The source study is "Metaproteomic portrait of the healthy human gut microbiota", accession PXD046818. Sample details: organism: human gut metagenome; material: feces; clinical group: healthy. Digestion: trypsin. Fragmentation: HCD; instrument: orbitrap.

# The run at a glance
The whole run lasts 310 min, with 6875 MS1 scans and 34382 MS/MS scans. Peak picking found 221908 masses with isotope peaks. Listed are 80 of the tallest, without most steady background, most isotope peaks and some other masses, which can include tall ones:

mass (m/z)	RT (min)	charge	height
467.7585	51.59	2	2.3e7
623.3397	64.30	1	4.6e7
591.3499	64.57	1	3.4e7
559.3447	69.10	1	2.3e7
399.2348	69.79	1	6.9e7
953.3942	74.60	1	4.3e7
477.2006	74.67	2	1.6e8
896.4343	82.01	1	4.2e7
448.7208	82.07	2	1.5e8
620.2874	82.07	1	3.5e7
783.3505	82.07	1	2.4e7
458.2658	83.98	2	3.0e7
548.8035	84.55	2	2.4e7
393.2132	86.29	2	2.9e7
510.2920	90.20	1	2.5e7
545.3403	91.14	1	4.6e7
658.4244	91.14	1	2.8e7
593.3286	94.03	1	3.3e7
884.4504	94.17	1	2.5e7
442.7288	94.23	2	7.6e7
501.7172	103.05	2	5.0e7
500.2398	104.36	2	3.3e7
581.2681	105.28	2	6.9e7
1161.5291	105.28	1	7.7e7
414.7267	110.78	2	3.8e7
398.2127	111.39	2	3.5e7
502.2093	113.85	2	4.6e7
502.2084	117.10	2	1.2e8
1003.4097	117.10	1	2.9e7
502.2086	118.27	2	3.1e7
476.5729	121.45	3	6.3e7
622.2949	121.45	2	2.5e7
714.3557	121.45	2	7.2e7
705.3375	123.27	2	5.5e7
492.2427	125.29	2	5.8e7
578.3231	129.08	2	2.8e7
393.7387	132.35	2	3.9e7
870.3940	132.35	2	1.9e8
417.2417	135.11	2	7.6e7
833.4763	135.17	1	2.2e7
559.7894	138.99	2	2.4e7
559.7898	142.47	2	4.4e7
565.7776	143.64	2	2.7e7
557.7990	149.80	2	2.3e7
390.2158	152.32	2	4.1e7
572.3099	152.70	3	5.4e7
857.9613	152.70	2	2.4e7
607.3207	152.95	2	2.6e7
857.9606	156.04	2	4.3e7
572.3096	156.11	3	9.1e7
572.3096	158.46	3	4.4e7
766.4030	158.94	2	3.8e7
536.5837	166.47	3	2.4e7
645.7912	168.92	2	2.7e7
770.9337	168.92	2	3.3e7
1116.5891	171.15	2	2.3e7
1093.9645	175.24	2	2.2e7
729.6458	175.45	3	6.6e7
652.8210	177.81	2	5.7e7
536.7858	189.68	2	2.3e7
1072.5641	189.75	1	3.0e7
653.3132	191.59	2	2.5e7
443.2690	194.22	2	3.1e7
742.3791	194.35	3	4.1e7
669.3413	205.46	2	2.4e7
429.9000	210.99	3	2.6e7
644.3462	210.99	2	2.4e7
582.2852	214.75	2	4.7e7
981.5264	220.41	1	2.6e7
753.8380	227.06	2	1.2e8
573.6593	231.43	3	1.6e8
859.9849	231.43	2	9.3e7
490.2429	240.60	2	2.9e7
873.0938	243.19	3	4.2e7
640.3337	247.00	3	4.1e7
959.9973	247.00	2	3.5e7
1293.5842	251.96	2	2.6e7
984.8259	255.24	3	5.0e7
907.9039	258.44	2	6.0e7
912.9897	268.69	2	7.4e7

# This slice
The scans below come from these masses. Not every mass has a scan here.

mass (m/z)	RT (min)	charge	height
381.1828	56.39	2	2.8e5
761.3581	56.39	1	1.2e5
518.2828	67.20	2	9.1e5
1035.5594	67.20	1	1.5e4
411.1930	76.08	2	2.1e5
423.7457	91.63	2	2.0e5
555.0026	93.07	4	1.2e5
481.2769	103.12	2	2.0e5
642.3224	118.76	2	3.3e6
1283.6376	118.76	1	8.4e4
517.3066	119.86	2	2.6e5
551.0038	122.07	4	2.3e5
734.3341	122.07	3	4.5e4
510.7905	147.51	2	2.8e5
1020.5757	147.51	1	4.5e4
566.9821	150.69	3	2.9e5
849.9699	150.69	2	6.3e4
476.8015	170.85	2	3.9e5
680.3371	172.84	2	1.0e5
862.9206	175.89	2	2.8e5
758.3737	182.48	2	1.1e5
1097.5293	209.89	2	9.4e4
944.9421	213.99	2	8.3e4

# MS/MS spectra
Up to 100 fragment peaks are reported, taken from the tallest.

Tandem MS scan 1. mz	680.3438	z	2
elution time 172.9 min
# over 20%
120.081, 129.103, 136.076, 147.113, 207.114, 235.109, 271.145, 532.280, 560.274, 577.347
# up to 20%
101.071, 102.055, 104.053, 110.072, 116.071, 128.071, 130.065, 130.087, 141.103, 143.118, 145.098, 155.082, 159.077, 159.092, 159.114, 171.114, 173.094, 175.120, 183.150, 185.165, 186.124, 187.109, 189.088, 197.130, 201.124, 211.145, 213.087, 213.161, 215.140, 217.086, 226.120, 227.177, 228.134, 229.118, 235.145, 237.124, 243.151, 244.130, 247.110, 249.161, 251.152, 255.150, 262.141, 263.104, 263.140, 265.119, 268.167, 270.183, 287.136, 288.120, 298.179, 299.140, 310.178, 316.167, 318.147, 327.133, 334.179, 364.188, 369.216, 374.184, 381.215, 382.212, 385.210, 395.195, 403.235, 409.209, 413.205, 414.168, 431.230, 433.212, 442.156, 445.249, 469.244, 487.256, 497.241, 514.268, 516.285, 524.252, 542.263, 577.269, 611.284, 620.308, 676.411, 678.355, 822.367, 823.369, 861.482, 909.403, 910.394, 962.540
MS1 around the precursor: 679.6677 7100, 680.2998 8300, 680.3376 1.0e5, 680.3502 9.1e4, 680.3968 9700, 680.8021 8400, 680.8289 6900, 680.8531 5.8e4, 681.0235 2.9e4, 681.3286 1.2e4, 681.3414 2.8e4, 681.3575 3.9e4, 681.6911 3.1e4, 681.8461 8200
Fragment assignments: -
ID: unassigned

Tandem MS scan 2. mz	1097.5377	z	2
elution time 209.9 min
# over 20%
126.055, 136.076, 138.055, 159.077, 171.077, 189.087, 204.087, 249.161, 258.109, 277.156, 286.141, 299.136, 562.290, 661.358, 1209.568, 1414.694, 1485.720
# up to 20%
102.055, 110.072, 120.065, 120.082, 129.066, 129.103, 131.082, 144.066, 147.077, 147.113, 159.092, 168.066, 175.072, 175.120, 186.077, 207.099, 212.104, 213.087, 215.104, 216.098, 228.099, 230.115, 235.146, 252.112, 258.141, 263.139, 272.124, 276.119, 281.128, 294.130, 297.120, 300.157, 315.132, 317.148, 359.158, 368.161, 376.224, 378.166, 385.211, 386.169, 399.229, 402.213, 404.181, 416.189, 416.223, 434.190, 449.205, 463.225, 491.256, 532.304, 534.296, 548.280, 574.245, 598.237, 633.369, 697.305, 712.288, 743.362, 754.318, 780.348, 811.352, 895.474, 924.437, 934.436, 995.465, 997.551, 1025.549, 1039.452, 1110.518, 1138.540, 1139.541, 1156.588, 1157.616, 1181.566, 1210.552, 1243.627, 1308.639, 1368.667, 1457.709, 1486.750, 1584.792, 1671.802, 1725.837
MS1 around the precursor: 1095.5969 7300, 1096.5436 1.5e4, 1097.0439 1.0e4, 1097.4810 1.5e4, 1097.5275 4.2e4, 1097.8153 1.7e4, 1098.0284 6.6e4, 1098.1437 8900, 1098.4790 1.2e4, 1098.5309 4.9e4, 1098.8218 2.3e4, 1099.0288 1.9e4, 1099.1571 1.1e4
Fragment assignments:
120.065 → y1+ +T
207.099 → y2+ +S
294.130 → y3+ +S
277.156 → b2+ +IY
376.224 → b3+ +V
491.256 → b4+ +D
562.290 → b5+ +A
661.358 → b6+ +V
1025.549 → b9+ +INH
1156.588 → b10+ +M
1243.627 → b11+ +S
1414.694 → b13+ +GN
1485.720 → b14+ +A
743.362 → b14++
1584.792 → b15+ +V
1671.802 → b16+ +S
102.055 → y1-H2O+
189.087 → y2-H2O+
276.119 → y3-H2O+
434.190 → y5-H2O+
1725.837 → b17-NH3+
249.161 → a2+
534.296 → a5+
997.551 → a9+
212.104 → internal-AGT-H2O
216.098 → internal-SAG
230.115 → internal-AGT
286.141 → internal-VDA
317.148 → internal-SAGT
378.166 → internal-YVD
385.211 → internal-VDAV
399.229 → internal-DAVI
449.205 → internal-YVDA
110.072 → Imm-H
136.076 → Imm-Y
ID: IYVDAVINHMSGNAVSAGTSST - 0.90

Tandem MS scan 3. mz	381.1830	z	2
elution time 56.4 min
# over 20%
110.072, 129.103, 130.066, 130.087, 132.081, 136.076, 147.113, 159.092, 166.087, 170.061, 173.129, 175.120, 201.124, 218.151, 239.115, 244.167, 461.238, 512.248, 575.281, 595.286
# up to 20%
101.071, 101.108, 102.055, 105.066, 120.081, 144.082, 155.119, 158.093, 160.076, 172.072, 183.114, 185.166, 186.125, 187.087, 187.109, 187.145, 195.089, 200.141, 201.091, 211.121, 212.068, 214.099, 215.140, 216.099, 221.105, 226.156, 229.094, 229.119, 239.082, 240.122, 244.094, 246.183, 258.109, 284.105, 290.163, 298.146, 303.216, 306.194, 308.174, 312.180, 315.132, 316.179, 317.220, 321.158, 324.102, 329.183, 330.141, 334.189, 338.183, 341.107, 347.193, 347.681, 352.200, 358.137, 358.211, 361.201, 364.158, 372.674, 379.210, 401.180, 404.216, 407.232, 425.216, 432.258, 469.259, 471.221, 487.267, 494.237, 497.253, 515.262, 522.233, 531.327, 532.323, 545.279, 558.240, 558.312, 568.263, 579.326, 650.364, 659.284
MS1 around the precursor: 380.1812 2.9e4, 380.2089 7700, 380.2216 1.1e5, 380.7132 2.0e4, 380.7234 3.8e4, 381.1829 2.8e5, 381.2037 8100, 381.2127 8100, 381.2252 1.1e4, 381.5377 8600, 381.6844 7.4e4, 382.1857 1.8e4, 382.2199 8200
Fragment assignments:
147.113 → y1+ +K
218.151 → y2+ +A
347.193 → y3+ +E
404.216 → y4+ +G
461.238 → y5+ +G
575.281 → y6+ +N
129.103 → y1-H2O+
130.087 → y1-NH3+
200.141 → y2-H2O+
201.124 → y2-NH3+
329.183 → y3-H2O+
284.105 → b2-NH3+
372.674 → parent-NH3++
229.094 → internal-NGG
244.094 → internal-GGE
258.109 → internal-GEA
315.132 → internal-GGEA
358.137 → internal-NGGE
101.108 → Imm-K
102.055 → Imm-E
159.092 → Imm-W
ID: WNGGEAK - 0.99

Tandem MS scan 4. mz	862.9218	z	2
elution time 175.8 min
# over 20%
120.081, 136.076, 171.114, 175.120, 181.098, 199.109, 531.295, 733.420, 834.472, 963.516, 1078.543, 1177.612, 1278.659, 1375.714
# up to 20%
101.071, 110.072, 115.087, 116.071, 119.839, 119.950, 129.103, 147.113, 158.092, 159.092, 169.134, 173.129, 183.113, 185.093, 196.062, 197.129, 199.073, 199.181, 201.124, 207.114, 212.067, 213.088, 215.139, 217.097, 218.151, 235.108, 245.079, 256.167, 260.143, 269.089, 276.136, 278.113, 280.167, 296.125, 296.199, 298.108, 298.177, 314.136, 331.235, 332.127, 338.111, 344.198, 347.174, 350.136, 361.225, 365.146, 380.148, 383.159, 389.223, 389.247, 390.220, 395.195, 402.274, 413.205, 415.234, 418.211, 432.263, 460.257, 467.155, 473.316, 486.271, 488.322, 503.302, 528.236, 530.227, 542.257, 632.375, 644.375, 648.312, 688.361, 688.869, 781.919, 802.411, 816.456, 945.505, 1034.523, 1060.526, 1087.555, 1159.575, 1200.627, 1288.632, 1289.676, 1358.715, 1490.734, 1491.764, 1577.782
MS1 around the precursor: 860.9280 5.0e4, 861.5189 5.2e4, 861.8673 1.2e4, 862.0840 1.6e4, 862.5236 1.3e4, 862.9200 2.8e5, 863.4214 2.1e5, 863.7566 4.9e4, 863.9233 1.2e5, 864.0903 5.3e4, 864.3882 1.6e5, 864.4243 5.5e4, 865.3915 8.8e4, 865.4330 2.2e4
Fragment assignments:
175.120 → y1+ +R
488.322 → y4+ +VTL
632.375 → y6+ +GS
733.420 → y7+ +T
834.472 → y8+ +T
963.516 → y9+ +E
1078.543 → y10+ +D
1177.612 → y11+ +V
1278.659 → y12+ +T
1375.714 → y13+ +P
688.361 → y13++
1490.734 → y14+ +D
1577.782 → y15+ +S
235.108 → b2+ +FS
350.136 → b3+ +D
158.092 → y1-NH3+
816.456 → y8-H2O+
945.505 → y9-H2O+
1060.526 → y10-H2O+
217.097 → b2-H2O+
332.127 → b3-H2O+
530.227 → b5-H2O+
207.114 → a2+
171.114 → internal-PT-CO
173.129 → internal-TV-CO
181.098 → internal-PT-H2O
183.113 → internal-TV-H2O
185.093 → internal-DP-CO
197.129 → internal-TL-H2O
199.109 → internal-PT
201.124 → internal-TV
213.088 → internal-DP
215.139 → internal-TL
245.079 → internal-DE
280.167 → internal-PTV-H2O
296.125 → internal-DPT-H2O
298.177 → internal-PTV
314.136 → internal-DPT
413.205 → internal-DPTV
120.081 → Imm-F
688.869 → y13++ isotope
ID: FSDPTVDETTGSVTLR - 0.99

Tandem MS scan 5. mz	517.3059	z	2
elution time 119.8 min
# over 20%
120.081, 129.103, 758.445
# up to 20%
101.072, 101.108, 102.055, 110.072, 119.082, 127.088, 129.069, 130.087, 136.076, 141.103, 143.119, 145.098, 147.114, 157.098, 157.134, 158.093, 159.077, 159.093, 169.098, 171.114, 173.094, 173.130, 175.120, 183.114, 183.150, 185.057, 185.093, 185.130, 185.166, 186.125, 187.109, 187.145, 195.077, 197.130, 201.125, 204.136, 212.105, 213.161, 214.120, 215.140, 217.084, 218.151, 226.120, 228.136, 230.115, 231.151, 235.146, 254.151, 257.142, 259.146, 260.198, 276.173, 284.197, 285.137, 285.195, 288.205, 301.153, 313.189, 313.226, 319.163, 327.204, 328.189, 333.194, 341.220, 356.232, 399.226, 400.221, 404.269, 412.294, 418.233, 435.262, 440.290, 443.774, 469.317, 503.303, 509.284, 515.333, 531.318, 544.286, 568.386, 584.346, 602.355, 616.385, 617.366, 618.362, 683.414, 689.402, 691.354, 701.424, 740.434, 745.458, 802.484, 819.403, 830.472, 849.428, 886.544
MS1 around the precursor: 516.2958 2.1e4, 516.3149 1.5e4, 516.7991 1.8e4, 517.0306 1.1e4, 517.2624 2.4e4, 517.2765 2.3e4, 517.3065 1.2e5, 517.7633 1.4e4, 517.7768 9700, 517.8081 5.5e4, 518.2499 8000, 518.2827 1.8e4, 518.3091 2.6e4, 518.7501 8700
Fragment assignments:
147.114 → y1+ +K
204.136 → y2+ +G
319.163 → y3+ +D
418.233 → y4+ +V
531.318 → y5+ +L
602.355 → y6+ +A
701.424 → y7+ +V
758.445 → y8+ +G
886.544 → y9+ +K
443.774 → y9++
276.173 → b2+ +FK
333.194 → b3+ +G
503.303 → b5+ +VA
616.385 → b6+ +L
129.103 → y1-H2O+
130.087 → y1-NH3+
186.125 → y2-H2O+
187.109 → y2-NH3+
301.153 → y3-H2O+
400.221 → y4-H2O+
584.346 → y6-H2O+
683.414 → y7-H2O+
740.434 → y8-H2O+
435.262 → y9-NH3++
259.146 → b2-NH3+
228.136 → internal-GVA
284.197 → internal-VAL
285.195 → internal-KGV
328.189 → internal-LVD
341.220 → internal-GVAL
356.232 → internal-KGVA
399.226 → internal-ALVD
101.108 → Imm-K
120.081 → Imm-F
ID: FKGVALVDGK - 0.99

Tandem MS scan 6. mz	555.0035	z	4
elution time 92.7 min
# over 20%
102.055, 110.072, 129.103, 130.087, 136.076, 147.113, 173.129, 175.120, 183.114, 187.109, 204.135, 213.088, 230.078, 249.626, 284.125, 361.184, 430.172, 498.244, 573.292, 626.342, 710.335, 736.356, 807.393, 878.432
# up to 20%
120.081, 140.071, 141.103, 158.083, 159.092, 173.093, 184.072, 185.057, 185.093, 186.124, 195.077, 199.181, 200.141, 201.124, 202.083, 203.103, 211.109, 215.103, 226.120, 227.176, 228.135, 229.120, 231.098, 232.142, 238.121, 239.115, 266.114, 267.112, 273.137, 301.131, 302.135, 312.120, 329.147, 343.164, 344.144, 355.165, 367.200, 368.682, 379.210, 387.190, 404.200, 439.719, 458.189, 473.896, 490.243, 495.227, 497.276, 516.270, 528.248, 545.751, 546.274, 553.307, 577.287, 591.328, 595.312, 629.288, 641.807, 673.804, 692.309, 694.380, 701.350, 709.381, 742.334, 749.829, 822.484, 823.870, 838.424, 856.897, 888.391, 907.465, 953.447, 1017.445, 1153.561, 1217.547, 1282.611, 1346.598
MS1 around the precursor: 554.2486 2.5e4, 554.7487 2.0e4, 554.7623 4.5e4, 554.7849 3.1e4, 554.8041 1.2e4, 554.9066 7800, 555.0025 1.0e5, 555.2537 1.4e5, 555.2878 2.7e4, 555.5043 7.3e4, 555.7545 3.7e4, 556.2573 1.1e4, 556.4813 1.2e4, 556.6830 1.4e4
Fragment assignments:
175.120 → y1+ +R
361.184 → y3+ +AD
498.244 → y4+ +H
249.626 → y4++
626.342 → y5+ +K
387.190 → y6++ +M[+15.9949]
1017.445 → y8+ +DE
1346.598 → y11+ +ESI
673.804 → y11++
742.334 → y12++ +H
495.227 → y12+++
823.870 → y13++ +Y
888.391 → y14++ +E
228.135 → b2+ +LN
343.164 → b3+ +D
709.381 → y6-CH4SO+
838.424 → y7-CH4SO+
953.447 → y8-CH4SO+
1153.561 → y10-CH4SO+
1282.611 → y11-CH4SO+
641.807 → y11-CH4SO++
710.335 → y12-CH4SO++
211.109 → b2-NH3+
200.141 → a2+
329.147 → internal-NDV
344.144 → internal-DVE
430.172 → internal-EYH
458.189 → internal-NDVE
102.055 → Imm-E
110.072 → Imm-H
136.076 → Imm-Y
ID: LNDVEYHESIDEM[+15.9949]KHADR - 0.99
Likely also present: DGNKVDLYGK/2 at m/z 554.79, with y1+ 147.113, y2+ 204.135, y3+ 367.200, y5+ 595.312, b6+ 629.288, y6+ 694.380

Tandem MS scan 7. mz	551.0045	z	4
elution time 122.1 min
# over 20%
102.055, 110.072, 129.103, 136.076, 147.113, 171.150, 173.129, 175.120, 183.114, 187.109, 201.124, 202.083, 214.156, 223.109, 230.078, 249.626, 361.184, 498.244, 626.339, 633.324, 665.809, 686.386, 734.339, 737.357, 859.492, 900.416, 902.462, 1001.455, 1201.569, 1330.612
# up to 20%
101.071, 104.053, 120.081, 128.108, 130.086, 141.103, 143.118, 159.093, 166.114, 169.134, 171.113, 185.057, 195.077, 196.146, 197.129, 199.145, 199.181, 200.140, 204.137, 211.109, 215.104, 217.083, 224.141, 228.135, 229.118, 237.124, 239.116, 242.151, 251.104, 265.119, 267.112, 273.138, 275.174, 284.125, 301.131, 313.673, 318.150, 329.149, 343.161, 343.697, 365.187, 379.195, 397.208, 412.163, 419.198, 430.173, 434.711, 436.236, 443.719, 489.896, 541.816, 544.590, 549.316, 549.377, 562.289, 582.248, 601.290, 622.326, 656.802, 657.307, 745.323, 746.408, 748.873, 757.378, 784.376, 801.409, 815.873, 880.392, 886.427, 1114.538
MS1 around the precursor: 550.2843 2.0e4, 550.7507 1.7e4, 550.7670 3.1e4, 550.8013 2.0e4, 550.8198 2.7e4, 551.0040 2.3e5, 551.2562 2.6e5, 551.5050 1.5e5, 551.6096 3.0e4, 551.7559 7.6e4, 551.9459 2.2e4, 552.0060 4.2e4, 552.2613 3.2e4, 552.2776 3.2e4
Relative to scan 6, the neutral mass is about 16.00 Da lighter. The peaks in common include scan 6's b2+, b3+, y1+, y3+, y4+, y4++ and y5+. Shifted by that mass, divided by the ion's charge: scan 6's y6++ to 379.195, y8+ to 1001.455, y11+ to 1330.612, y11++ to 665.809, y12+++ to 489.896.
Fragment assignments:
175.120 → y1+ +R
361.184 → y3+ +AD
498.244 → y4+ +H
249.626 → y4++
626.339 → y5+ +K
313.673 → y5++
757.378 → y6+ +M
379.195 → y6++
886.427 → y7+ +E
443.719 → y7++
1001.455 → y8+ +D
1114.538 → y9+ +I
1201.569 → y10+ +S
601.290 → y10++
1330.612 → y11+ +E
665.809 → y11++
489.896 → y12+++ +H
815.873 → y13++ +Y
880.392 → y14++ +E
228.135 → b2+ +LN
343.161 → b3+ +D
734.339 → b6+ +VEY
434.711 → y7-H2O++
656.802 → y11-H2O++
211.109 → b2-NH3+
200.140 → a2+
329.149 → internal-NDV
412.163 → internal-EYH-H2O
430.173 → internal-EYH
102.055 → Imm-E
104.053 → Imm-M
110.072 → Imm-H
136.076 → Imm-Y
657.307 → y11-H2O++ isotope
ID: LNDVEYHESIDEMKHADR - 0.99

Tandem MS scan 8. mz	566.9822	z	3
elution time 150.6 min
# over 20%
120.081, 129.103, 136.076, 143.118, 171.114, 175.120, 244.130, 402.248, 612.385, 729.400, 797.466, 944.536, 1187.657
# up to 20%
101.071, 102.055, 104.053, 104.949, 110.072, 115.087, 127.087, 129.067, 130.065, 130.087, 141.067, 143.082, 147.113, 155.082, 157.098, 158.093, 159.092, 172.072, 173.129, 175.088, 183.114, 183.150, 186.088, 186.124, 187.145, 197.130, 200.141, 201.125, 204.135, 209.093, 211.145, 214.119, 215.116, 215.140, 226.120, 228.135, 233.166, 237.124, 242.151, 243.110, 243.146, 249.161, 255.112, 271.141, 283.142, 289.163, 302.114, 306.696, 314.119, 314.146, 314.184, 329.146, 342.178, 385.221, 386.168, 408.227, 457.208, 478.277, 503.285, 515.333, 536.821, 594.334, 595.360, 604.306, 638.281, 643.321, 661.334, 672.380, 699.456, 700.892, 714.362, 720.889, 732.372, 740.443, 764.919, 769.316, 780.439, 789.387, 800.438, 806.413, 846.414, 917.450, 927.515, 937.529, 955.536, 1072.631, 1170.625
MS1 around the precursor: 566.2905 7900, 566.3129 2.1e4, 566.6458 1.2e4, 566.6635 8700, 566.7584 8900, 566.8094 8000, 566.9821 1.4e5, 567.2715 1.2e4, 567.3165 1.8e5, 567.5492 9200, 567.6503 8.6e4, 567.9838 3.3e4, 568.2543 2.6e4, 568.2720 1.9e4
Fragment assignments:
175.120 → y1+ +R
289.163 → y2+ +N
402.248 → y3+ +L
515.333 → y4+ +I
612.385 → y5+ +P
306.696 → y5++
740.443 → y6+ +Q
797.466 → y7+ +G
944.536 → y8+ +F
1072.631 → y9+ +K
536.821 → y9++
1187.657 → y10+ +D
594.334 → y10++
672.380 → y12++ +GV
700.892 → y13++ +G
729.400 → y14++ +G
764.919 → y15++ +A
800.438 → y16++ +A
171.114 → b2+ +VA
242.151 → b3+ +A
158.093 → y1-NH3+
385.221 → y3-NH3+
595.360 → y5-NH3+
780.439 → y7-NH3+
927.515 → y8-NH3+
1170.625 → y10-NH3+
720.889 → y14-NH3++
143.118 → a2+
115.087 → internal-AA-CO
129.067 → internal-AG
129.103 → internal-GV-CO
143.082 → internal-AA
157.098 → internal-GV
172.072 → internal-GGG
183.150 → internal-PI-CO
186.088 → internal-GQ
200.141 → internal-LN-CO
211.145 → internal-PI
214.119 → internal-GGV
226.120 → internal-QP
228.135 → internal-LN
243.110 → internal-AGGG
244.130 → internal-DK
271.141 → internal-GGGV
283.142 → internal-GQP
329.146 → internal-GGVD
101.071 → Imm-Q
120.081 → Imm-F
ID: VAAGGGVDKFGQPILNR - 0.99

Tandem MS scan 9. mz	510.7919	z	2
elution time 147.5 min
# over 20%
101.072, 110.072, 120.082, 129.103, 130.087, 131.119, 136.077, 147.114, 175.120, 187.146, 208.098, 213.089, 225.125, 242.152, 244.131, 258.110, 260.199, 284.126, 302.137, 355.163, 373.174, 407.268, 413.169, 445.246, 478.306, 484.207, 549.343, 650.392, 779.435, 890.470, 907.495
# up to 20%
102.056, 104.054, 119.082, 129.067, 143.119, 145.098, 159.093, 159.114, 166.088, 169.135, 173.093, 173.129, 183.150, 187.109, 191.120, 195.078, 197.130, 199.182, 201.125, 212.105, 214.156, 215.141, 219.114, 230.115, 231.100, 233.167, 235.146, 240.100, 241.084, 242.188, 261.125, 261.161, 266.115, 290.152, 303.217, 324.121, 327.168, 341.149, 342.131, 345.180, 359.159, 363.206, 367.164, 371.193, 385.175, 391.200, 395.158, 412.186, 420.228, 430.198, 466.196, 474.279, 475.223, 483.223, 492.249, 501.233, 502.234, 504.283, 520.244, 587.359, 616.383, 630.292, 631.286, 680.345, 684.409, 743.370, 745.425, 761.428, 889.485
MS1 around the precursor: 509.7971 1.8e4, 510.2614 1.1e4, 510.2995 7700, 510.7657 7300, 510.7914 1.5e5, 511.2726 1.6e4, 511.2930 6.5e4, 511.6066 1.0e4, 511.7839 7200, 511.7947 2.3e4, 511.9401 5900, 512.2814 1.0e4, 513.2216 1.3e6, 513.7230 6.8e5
Fragment assignments:
147.114 → y1+ +K
260.199 → y2+ +L
407.268 → y3+ +F
478.306 → y4+ +A
549.343 → y5+ +A
650.392 → y6+ +T
779.435 → y7+ +E
907.495 → y8+ +Q
242.152 → b2+ +IQ
371.193 → b3+ +E
129.103 → y1-H2O+
130.087 → y1-NH3+
242.188 → y2-H2O+
761.428 → y7-H2O+
889.485 → y8-H2O+
890.470 → y8-NH3+
445.246 → y8-H2O++
225.125 → b2-NH3+
743.370 → b7-H2O+
214.156 → a2+
244.131 → internal-TAA
284.126 → internal-ETA-H2O
290.152 → internal-AAF
302.137 → internal-ETA
341.149 → internal-QET-H2O
359.159 → internal-QET
373.174 → internal-ETAA
391.200 → internal-TAAF
430.198 → internal-QETA
101.072 → Imm-Q
102.056 → Imm-E
120.082 → Imm-F
ID: IQETAAFLK - 0.99

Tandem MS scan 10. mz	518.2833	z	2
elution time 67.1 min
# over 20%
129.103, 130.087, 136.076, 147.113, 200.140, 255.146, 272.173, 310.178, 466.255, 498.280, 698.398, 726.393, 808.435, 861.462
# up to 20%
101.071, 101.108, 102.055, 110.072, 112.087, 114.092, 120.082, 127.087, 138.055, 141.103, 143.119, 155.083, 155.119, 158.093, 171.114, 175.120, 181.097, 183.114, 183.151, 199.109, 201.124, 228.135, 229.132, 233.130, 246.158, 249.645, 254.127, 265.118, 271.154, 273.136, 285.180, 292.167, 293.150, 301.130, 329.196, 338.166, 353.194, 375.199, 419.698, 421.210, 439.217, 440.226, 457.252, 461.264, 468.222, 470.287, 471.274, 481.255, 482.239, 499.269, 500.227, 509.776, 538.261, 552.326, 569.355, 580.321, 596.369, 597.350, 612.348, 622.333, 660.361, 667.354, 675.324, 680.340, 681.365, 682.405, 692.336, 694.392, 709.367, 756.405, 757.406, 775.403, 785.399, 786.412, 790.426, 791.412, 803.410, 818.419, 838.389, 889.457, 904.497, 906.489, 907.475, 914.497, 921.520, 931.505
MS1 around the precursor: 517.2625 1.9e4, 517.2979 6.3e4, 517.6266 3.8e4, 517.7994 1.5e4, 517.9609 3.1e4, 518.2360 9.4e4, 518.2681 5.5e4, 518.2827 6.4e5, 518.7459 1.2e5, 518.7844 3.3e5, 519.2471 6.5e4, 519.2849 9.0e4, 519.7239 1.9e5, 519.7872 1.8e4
Fragment assignments:
147.113 → y1+ +K
310.178 → y2+ +Y
439.217 → y3+ +E
694.392 → y5+ +RV
808.435 → y6+ +N
921.520 → y7+ +I
461.264 → y7++
228.135 → b2+ +NI
498.280 → b4+ +NR
249.645 → b4++
597.350 → b5+ +V
726.393 → b6+ +E
889.457 → b7+ +Y
129.103 → y1-H2O+
130.087 → y1-NH3+
292.167 → y2-H2O+
293.150 → y2-NH3+
421.210 → y3-H2O+
790.426 → y6-H2O+
791.412 → y6-NH3+
904.497 → y7-NH3+
481.255 → b4-NH3+
580.321 → b5-NH3+
709.367 → b6-NH3+
200.140 → a2+
470.287 → a4+
569.355 → a5+
698.398 → a6+
861.462 → a7+
509.776 → parent-NH3++
271.154 → internal-NR
101.108 → Imm-K
102.055 → Imm-E
112.087 → Imm-R-NH3
136.076 → Imm-Y
ID: NINRVEYK - 0.99

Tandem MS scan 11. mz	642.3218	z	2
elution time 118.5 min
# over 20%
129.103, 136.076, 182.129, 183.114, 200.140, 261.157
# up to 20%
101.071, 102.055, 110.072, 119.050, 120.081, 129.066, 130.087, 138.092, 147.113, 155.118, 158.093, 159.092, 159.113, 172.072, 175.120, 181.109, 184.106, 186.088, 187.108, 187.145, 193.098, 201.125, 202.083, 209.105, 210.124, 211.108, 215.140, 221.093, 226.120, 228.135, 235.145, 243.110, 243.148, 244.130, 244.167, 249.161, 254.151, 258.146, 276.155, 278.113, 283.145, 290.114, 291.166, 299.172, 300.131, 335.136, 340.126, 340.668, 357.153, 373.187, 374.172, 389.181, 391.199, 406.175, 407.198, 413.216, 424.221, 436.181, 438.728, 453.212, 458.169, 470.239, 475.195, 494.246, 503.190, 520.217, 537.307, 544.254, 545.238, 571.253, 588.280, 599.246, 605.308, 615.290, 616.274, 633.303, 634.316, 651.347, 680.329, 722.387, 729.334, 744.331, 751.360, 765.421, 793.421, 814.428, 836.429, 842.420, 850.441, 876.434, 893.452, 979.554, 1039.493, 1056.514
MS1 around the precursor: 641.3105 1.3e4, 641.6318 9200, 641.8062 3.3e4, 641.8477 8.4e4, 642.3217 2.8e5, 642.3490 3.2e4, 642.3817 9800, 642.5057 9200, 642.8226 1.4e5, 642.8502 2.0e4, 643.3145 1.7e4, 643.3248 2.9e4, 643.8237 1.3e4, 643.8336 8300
Fragment assignments:
147.113 → y1+ +K
261.157 → y2+ +N
424.221 → y3+ +Y
537.307 → y4+ +L
651.347 → y5+ +N
722.387 → y6+ +A
836.429 → y7+ +N
893.452 → y8+ +G
1056.514 → y9+ +Y
228.135 → b2+ +QV
391.199 → b3+ +Y
633.303 → b6+ +GNA
129.103 → y1-H2O+
130.087 → y1-NH3+
243.148 → y2-H2O+
244.130 → y2-NH3+
407.198 → y3-NH3+
634.316 → y5-NH3+
1039.493 → y9-NH3+
210.124 → b2-H2O+
211.108 → b2-NH3+
373.187 → b3-H2O+
374.172 → b3-NH3+
544.254 → b5-H2O+
545.238 → b5-NH3+
615.290 → b6-H2O+
616.274 → b6-NH3+
729.334 → b7-H2O+
842.420 → b8-H2O+
101.071 → a1+
200.140 → a2+
605.308 → a6+
158.093 → internal-NA-CO
172.072 → internal-GN
186.088 → internal-NA
193.098 → internal-YG-CO
221.093 → internal-YG
243.110 → internal-GNA
278.113 → internal-YN
299.172 → internal-ANL
300.131 → internal-NAN
335.136 → internal-YGN
357.153 → internal-GNAN
406.175 → internal-YGNA
413.216 → internal-NANL
136.076 → Imm-Y
ID: QVYGNANLYNK - 0.99

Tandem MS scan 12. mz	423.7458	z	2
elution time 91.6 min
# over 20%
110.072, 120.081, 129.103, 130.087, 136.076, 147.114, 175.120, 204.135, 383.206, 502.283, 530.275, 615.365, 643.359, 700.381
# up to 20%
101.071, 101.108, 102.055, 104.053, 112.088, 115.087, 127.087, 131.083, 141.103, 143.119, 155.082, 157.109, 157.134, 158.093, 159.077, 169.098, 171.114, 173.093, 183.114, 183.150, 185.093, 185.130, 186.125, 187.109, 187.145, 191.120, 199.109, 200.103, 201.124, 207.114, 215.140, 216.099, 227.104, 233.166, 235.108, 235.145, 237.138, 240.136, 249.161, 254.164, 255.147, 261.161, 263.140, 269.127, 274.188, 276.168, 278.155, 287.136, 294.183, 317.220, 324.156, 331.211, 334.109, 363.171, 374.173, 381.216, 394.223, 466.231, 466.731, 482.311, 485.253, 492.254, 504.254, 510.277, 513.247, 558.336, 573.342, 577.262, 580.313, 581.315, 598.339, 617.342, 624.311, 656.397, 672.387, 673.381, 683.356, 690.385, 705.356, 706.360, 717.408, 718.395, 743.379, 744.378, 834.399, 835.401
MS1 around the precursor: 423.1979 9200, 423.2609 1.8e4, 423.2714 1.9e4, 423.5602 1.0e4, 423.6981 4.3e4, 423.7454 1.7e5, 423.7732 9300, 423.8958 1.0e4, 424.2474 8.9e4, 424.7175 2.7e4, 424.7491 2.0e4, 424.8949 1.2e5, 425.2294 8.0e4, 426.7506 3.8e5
Fragment assignments:
147.114 → y1+ +K
204.135 → y2+ +G
317.220 → y3+ +L
690.385 → y6+ +PEF
254.164 → b2+ +RP
383.206 → b3+ +E
530.275 → b4+ +F
643.359 → b5+ +L
700.381 → b6+ +G
129.103 → y1-H2O+
130.087 → y1-NH3+
186.125 → y2-H2O+
187.109 → y2-NH3+
237.138 → b2-NH3+
513.247 → b4-NH3+
683.356 → b6-NH3+
502.283 → a4+
615.365 → a5+
672.387 → a6+
374.173 → internal-PEF
101.108 → Imm-K
102.055 → Imm-E
112.088 → Imm-R-NH3
120.081 → Imm-F
ID: RPEFLGK - 0.99

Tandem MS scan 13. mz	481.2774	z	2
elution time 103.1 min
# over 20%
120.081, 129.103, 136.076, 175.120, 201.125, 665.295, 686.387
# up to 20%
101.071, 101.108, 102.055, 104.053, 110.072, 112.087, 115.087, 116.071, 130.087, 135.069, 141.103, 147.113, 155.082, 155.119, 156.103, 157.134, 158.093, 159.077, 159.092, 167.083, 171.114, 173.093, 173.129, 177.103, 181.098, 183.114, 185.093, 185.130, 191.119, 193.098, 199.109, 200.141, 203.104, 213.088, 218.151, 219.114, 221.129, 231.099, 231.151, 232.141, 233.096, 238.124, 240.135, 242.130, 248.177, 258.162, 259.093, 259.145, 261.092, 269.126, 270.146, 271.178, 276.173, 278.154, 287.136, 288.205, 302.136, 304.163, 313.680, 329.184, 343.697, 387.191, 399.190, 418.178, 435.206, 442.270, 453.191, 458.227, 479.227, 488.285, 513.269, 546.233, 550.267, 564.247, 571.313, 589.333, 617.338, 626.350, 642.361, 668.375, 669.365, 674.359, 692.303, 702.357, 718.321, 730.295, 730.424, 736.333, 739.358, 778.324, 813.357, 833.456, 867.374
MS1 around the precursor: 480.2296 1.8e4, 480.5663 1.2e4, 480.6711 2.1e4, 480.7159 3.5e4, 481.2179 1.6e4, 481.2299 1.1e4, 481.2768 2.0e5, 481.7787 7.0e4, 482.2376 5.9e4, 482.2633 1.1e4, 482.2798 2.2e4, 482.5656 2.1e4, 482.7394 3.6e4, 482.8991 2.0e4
Fragment assignments:
175.120 → y1+ +R
288.205 → y2+ +I
488.285 → y4+ +AE
589.333 → y5+ +T
686.387 → y6+ +P
343.697 → y6++
833.456 → y7+ +F
276.173 → b2+ +KF
674.359 → b6+
158.093 → y1-NH3+
271.178 → y2-NH3+
668.375 → y6-H2O+
669.365 → y6-NH3+
258.162 → b2-H2O+
259.145 → b2-NH3+
101.108 → a1+
248.177 → a2+
270.146 → internal-PTA
302.136 → internal-TAE
399.190 → internal-PTAE
102.055 → Imm-E
112.087 → Imm-R-NH3
120.081 → Imm-F
ID: KFPTAEIR - 0.99

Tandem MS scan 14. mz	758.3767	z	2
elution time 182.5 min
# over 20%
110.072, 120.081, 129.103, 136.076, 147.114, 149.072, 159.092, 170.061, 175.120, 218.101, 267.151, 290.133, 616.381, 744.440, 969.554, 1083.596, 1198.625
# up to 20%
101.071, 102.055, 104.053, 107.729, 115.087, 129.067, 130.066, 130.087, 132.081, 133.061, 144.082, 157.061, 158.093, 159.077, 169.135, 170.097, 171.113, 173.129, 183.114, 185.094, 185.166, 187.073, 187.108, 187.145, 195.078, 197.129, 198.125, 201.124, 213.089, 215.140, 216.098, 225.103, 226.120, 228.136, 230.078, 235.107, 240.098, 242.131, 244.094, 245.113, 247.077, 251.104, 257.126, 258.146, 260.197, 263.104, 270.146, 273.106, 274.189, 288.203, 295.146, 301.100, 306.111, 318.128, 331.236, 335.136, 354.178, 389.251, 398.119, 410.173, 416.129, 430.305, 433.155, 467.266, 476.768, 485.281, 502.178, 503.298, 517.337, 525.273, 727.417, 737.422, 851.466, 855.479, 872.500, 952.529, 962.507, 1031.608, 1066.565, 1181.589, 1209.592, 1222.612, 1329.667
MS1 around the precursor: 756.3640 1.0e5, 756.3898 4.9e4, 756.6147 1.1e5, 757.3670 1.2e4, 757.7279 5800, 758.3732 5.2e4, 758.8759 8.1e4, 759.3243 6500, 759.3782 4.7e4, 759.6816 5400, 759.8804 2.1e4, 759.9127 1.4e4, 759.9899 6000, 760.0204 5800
Fragment assignments:
175.120 → y1+ +R
288.203 → y2+ +L
389.251 → y3+ +T
503.298 → y4+ +N
616.381 → y5+ +L
744.440 → y6+ +Q
872.500 → y7+ +Q
969.554 → y8+ +P
485.281 → y8++
1083.596 → y9+ +N
1198.625 → y10+ +D
1329.667 → y11+ +M
318.128 → b2+ +WM
433.155 → b3+ +D
158.093 → y1-NH3+
727.417 → y6-NH3+
855.479 → y7-NH3+
952.529 → y8-NH3+
476.768 → y8-NH3++
1066.565 → y9-NH3+
1181.589 → y10-NH3+
290.133 → a2+
354.178 → internal-PQQ
467.266 → internal-PQQL
101.071 → Imm-Q
104.053 → Imm-M
159.092 → Imm-W
ID: WMDNPQQLNTLR - 0.99

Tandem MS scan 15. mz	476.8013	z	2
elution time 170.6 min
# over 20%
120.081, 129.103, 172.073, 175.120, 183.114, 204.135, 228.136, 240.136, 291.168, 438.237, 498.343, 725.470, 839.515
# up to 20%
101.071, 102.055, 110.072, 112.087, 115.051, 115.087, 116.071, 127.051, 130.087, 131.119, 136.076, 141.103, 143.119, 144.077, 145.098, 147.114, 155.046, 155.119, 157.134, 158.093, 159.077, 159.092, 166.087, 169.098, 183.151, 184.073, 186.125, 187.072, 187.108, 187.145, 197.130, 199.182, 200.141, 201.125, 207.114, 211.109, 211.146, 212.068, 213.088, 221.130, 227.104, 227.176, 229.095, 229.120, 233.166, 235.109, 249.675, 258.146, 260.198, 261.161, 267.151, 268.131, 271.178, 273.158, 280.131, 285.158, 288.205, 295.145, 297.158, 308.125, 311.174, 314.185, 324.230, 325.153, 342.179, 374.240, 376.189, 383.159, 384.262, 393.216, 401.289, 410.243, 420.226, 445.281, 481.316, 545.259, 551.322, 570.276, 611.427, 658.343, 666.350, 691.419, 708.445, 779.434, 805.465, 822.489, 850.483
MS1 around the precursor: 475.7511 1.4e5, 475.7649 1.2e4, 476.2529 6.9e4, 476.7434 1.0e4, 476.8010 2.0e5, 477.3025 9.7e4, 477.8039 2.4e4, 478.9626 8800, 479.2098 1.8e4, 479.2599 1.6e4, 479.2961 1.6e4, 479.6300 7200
Fragment assignments:
175.120 → y1+ +R
288.205 → y2+ +L
401.289 → y3+ +I
498.343 → y4+ +P
249.675 → y4++
725.470 → y6+ +QV
839.515 → y7+ +N
228.136 → b2+ +LN
158.093 → y1-NH3+
271.178 → y2-NH3+
384.262 → y3-NH3+
481.316 → y4-NH3+
708.445 → y6-NH3+
822.489 → y7-NH3+
211.109 → b2-NH3+
438.237 → b4-NH3+
200.141 → a2+
324.230 → internal-PIL
342.179 → internal-NQV
101.071 → Imm-Q
112.087 → Imm-R-NH3
ID: LNQVPILR - 0.99

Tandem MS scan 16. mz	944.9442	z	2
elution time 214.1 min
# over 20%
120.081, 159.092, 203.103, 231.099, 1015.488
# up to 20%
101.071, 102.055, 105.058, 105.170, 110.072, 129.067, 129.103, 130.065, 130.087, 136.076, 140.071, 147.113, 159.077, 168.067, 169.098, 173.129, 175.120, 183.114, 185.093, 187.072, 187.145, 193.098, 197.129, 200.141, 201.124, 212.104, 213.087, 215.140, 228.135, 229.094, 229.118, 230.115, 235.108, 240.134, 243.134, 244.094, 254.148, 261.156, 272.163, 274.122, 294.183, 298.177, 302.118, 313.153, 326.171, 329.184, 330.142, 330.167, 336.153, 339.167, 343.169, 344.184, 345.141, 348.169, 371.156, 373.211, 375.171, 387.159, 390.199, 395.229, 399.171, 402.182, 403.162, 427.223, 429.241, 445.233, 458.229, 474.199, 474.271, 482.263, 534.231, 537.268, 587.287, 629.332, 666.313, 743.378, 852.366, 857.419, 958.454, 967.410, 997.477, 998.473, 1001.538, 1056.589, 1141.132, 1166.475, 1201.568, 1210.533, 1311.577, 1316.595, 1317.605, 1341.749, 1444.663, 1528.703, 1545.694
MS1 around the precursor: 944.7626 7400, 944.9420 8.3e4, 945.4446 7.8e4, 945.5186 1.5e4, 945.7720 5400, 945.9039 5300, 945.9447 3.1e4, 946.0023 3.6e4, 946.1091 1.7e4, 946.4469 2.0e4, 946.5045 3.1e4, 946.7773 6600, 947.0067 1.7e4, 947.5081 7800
Fragment assignments:
147.113 → y1+ +K
294.183 → y2+ +F
395.229 → y3+ +T
482.263 → y4+ +S
629.332 → y5+ +F
743.378 → y6+ +N
857.419 → y7+ +N
1015.488 → y9+ +GT
1201.568 → y10+ +W
1316.595 → y11+ +D
1444.663 → y13+ +GA
1545.694 → y14+ +T
231.099 → b2+ +TE
344.184 → b3+ +I
445.233 → b4+ +T
129.103 → y1-H2O+
130.087 → y1-NH3+
997.477 → y9-H2O+
213.087 → b2-H2O+
326.171 → b3-H2O+
427.223 → b4-H2O+
203.103 → a2+
101.071 → internal-GA-CO
129.067 → internal-GA
159.077 → internal-TG
187.072 → internal-AD
187.145 → internal-IT-CO
197.129 → internal-IT-H2O
212.104 → internal-TGA-H2O
215.140 → internal-IT
229.094 → internal-NN
230.115 → internal-TGA
235.108 → internal-FS
243.134 → internal-EI
244.094 → internal-GAD
272.163 → internal-ITG
330.142 → internal-TNN
345.141 → internal-TGAD
102.055 → Imm-E
120.081 → Imm-F
159.092 → Imm-W
1317.605 → y11+ isotope
ID: TEITGADWGTNNFSTFK - 0.99

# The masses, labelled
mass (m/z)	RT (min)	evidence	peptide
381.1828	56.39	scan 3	WNGGEAK
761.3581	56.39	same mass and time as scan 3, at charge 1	WNGGEAK
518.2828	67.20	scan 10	NINRVEYK
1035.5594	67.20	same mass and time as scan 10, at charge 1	NINRVEYK
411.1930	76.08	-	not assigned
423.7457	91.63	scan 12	RPEFLGK
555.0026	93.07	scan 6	LNDVEYHESIDEM[+15.9949]KHADR
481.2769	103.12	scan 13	KFPTAEIR
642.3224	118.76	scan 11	QVYGNANLYNK
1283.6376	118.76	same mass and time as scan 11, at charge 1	QVYGNANLYNK
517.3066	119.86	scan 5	FKGVALVDGK
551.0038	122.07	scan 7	LNDVEYHESIDEMKHADR
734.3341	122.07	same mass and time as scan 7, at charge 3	LNDVEYHESIDEMKHADR
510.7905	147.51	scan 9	IQETAAFLK
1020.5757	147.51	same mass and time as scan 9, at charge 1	IQETAAFLK
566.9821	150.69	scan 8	VAAGGGVDKFGQPILNR
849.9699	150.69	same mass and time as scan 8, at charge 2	VAAGGGVDKFGQPILNR
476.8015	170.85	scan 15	LNQVPILR
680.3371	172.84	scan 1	not assigned
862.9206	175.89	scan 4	FSDPTVDETTGSVTLR
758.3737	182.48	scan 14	WMDNPQQLNTLR
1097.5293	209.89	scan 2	IYVDAVINHMSGNAVSAGTSST
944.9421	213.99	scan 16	TEITGADWGTNNFSTFK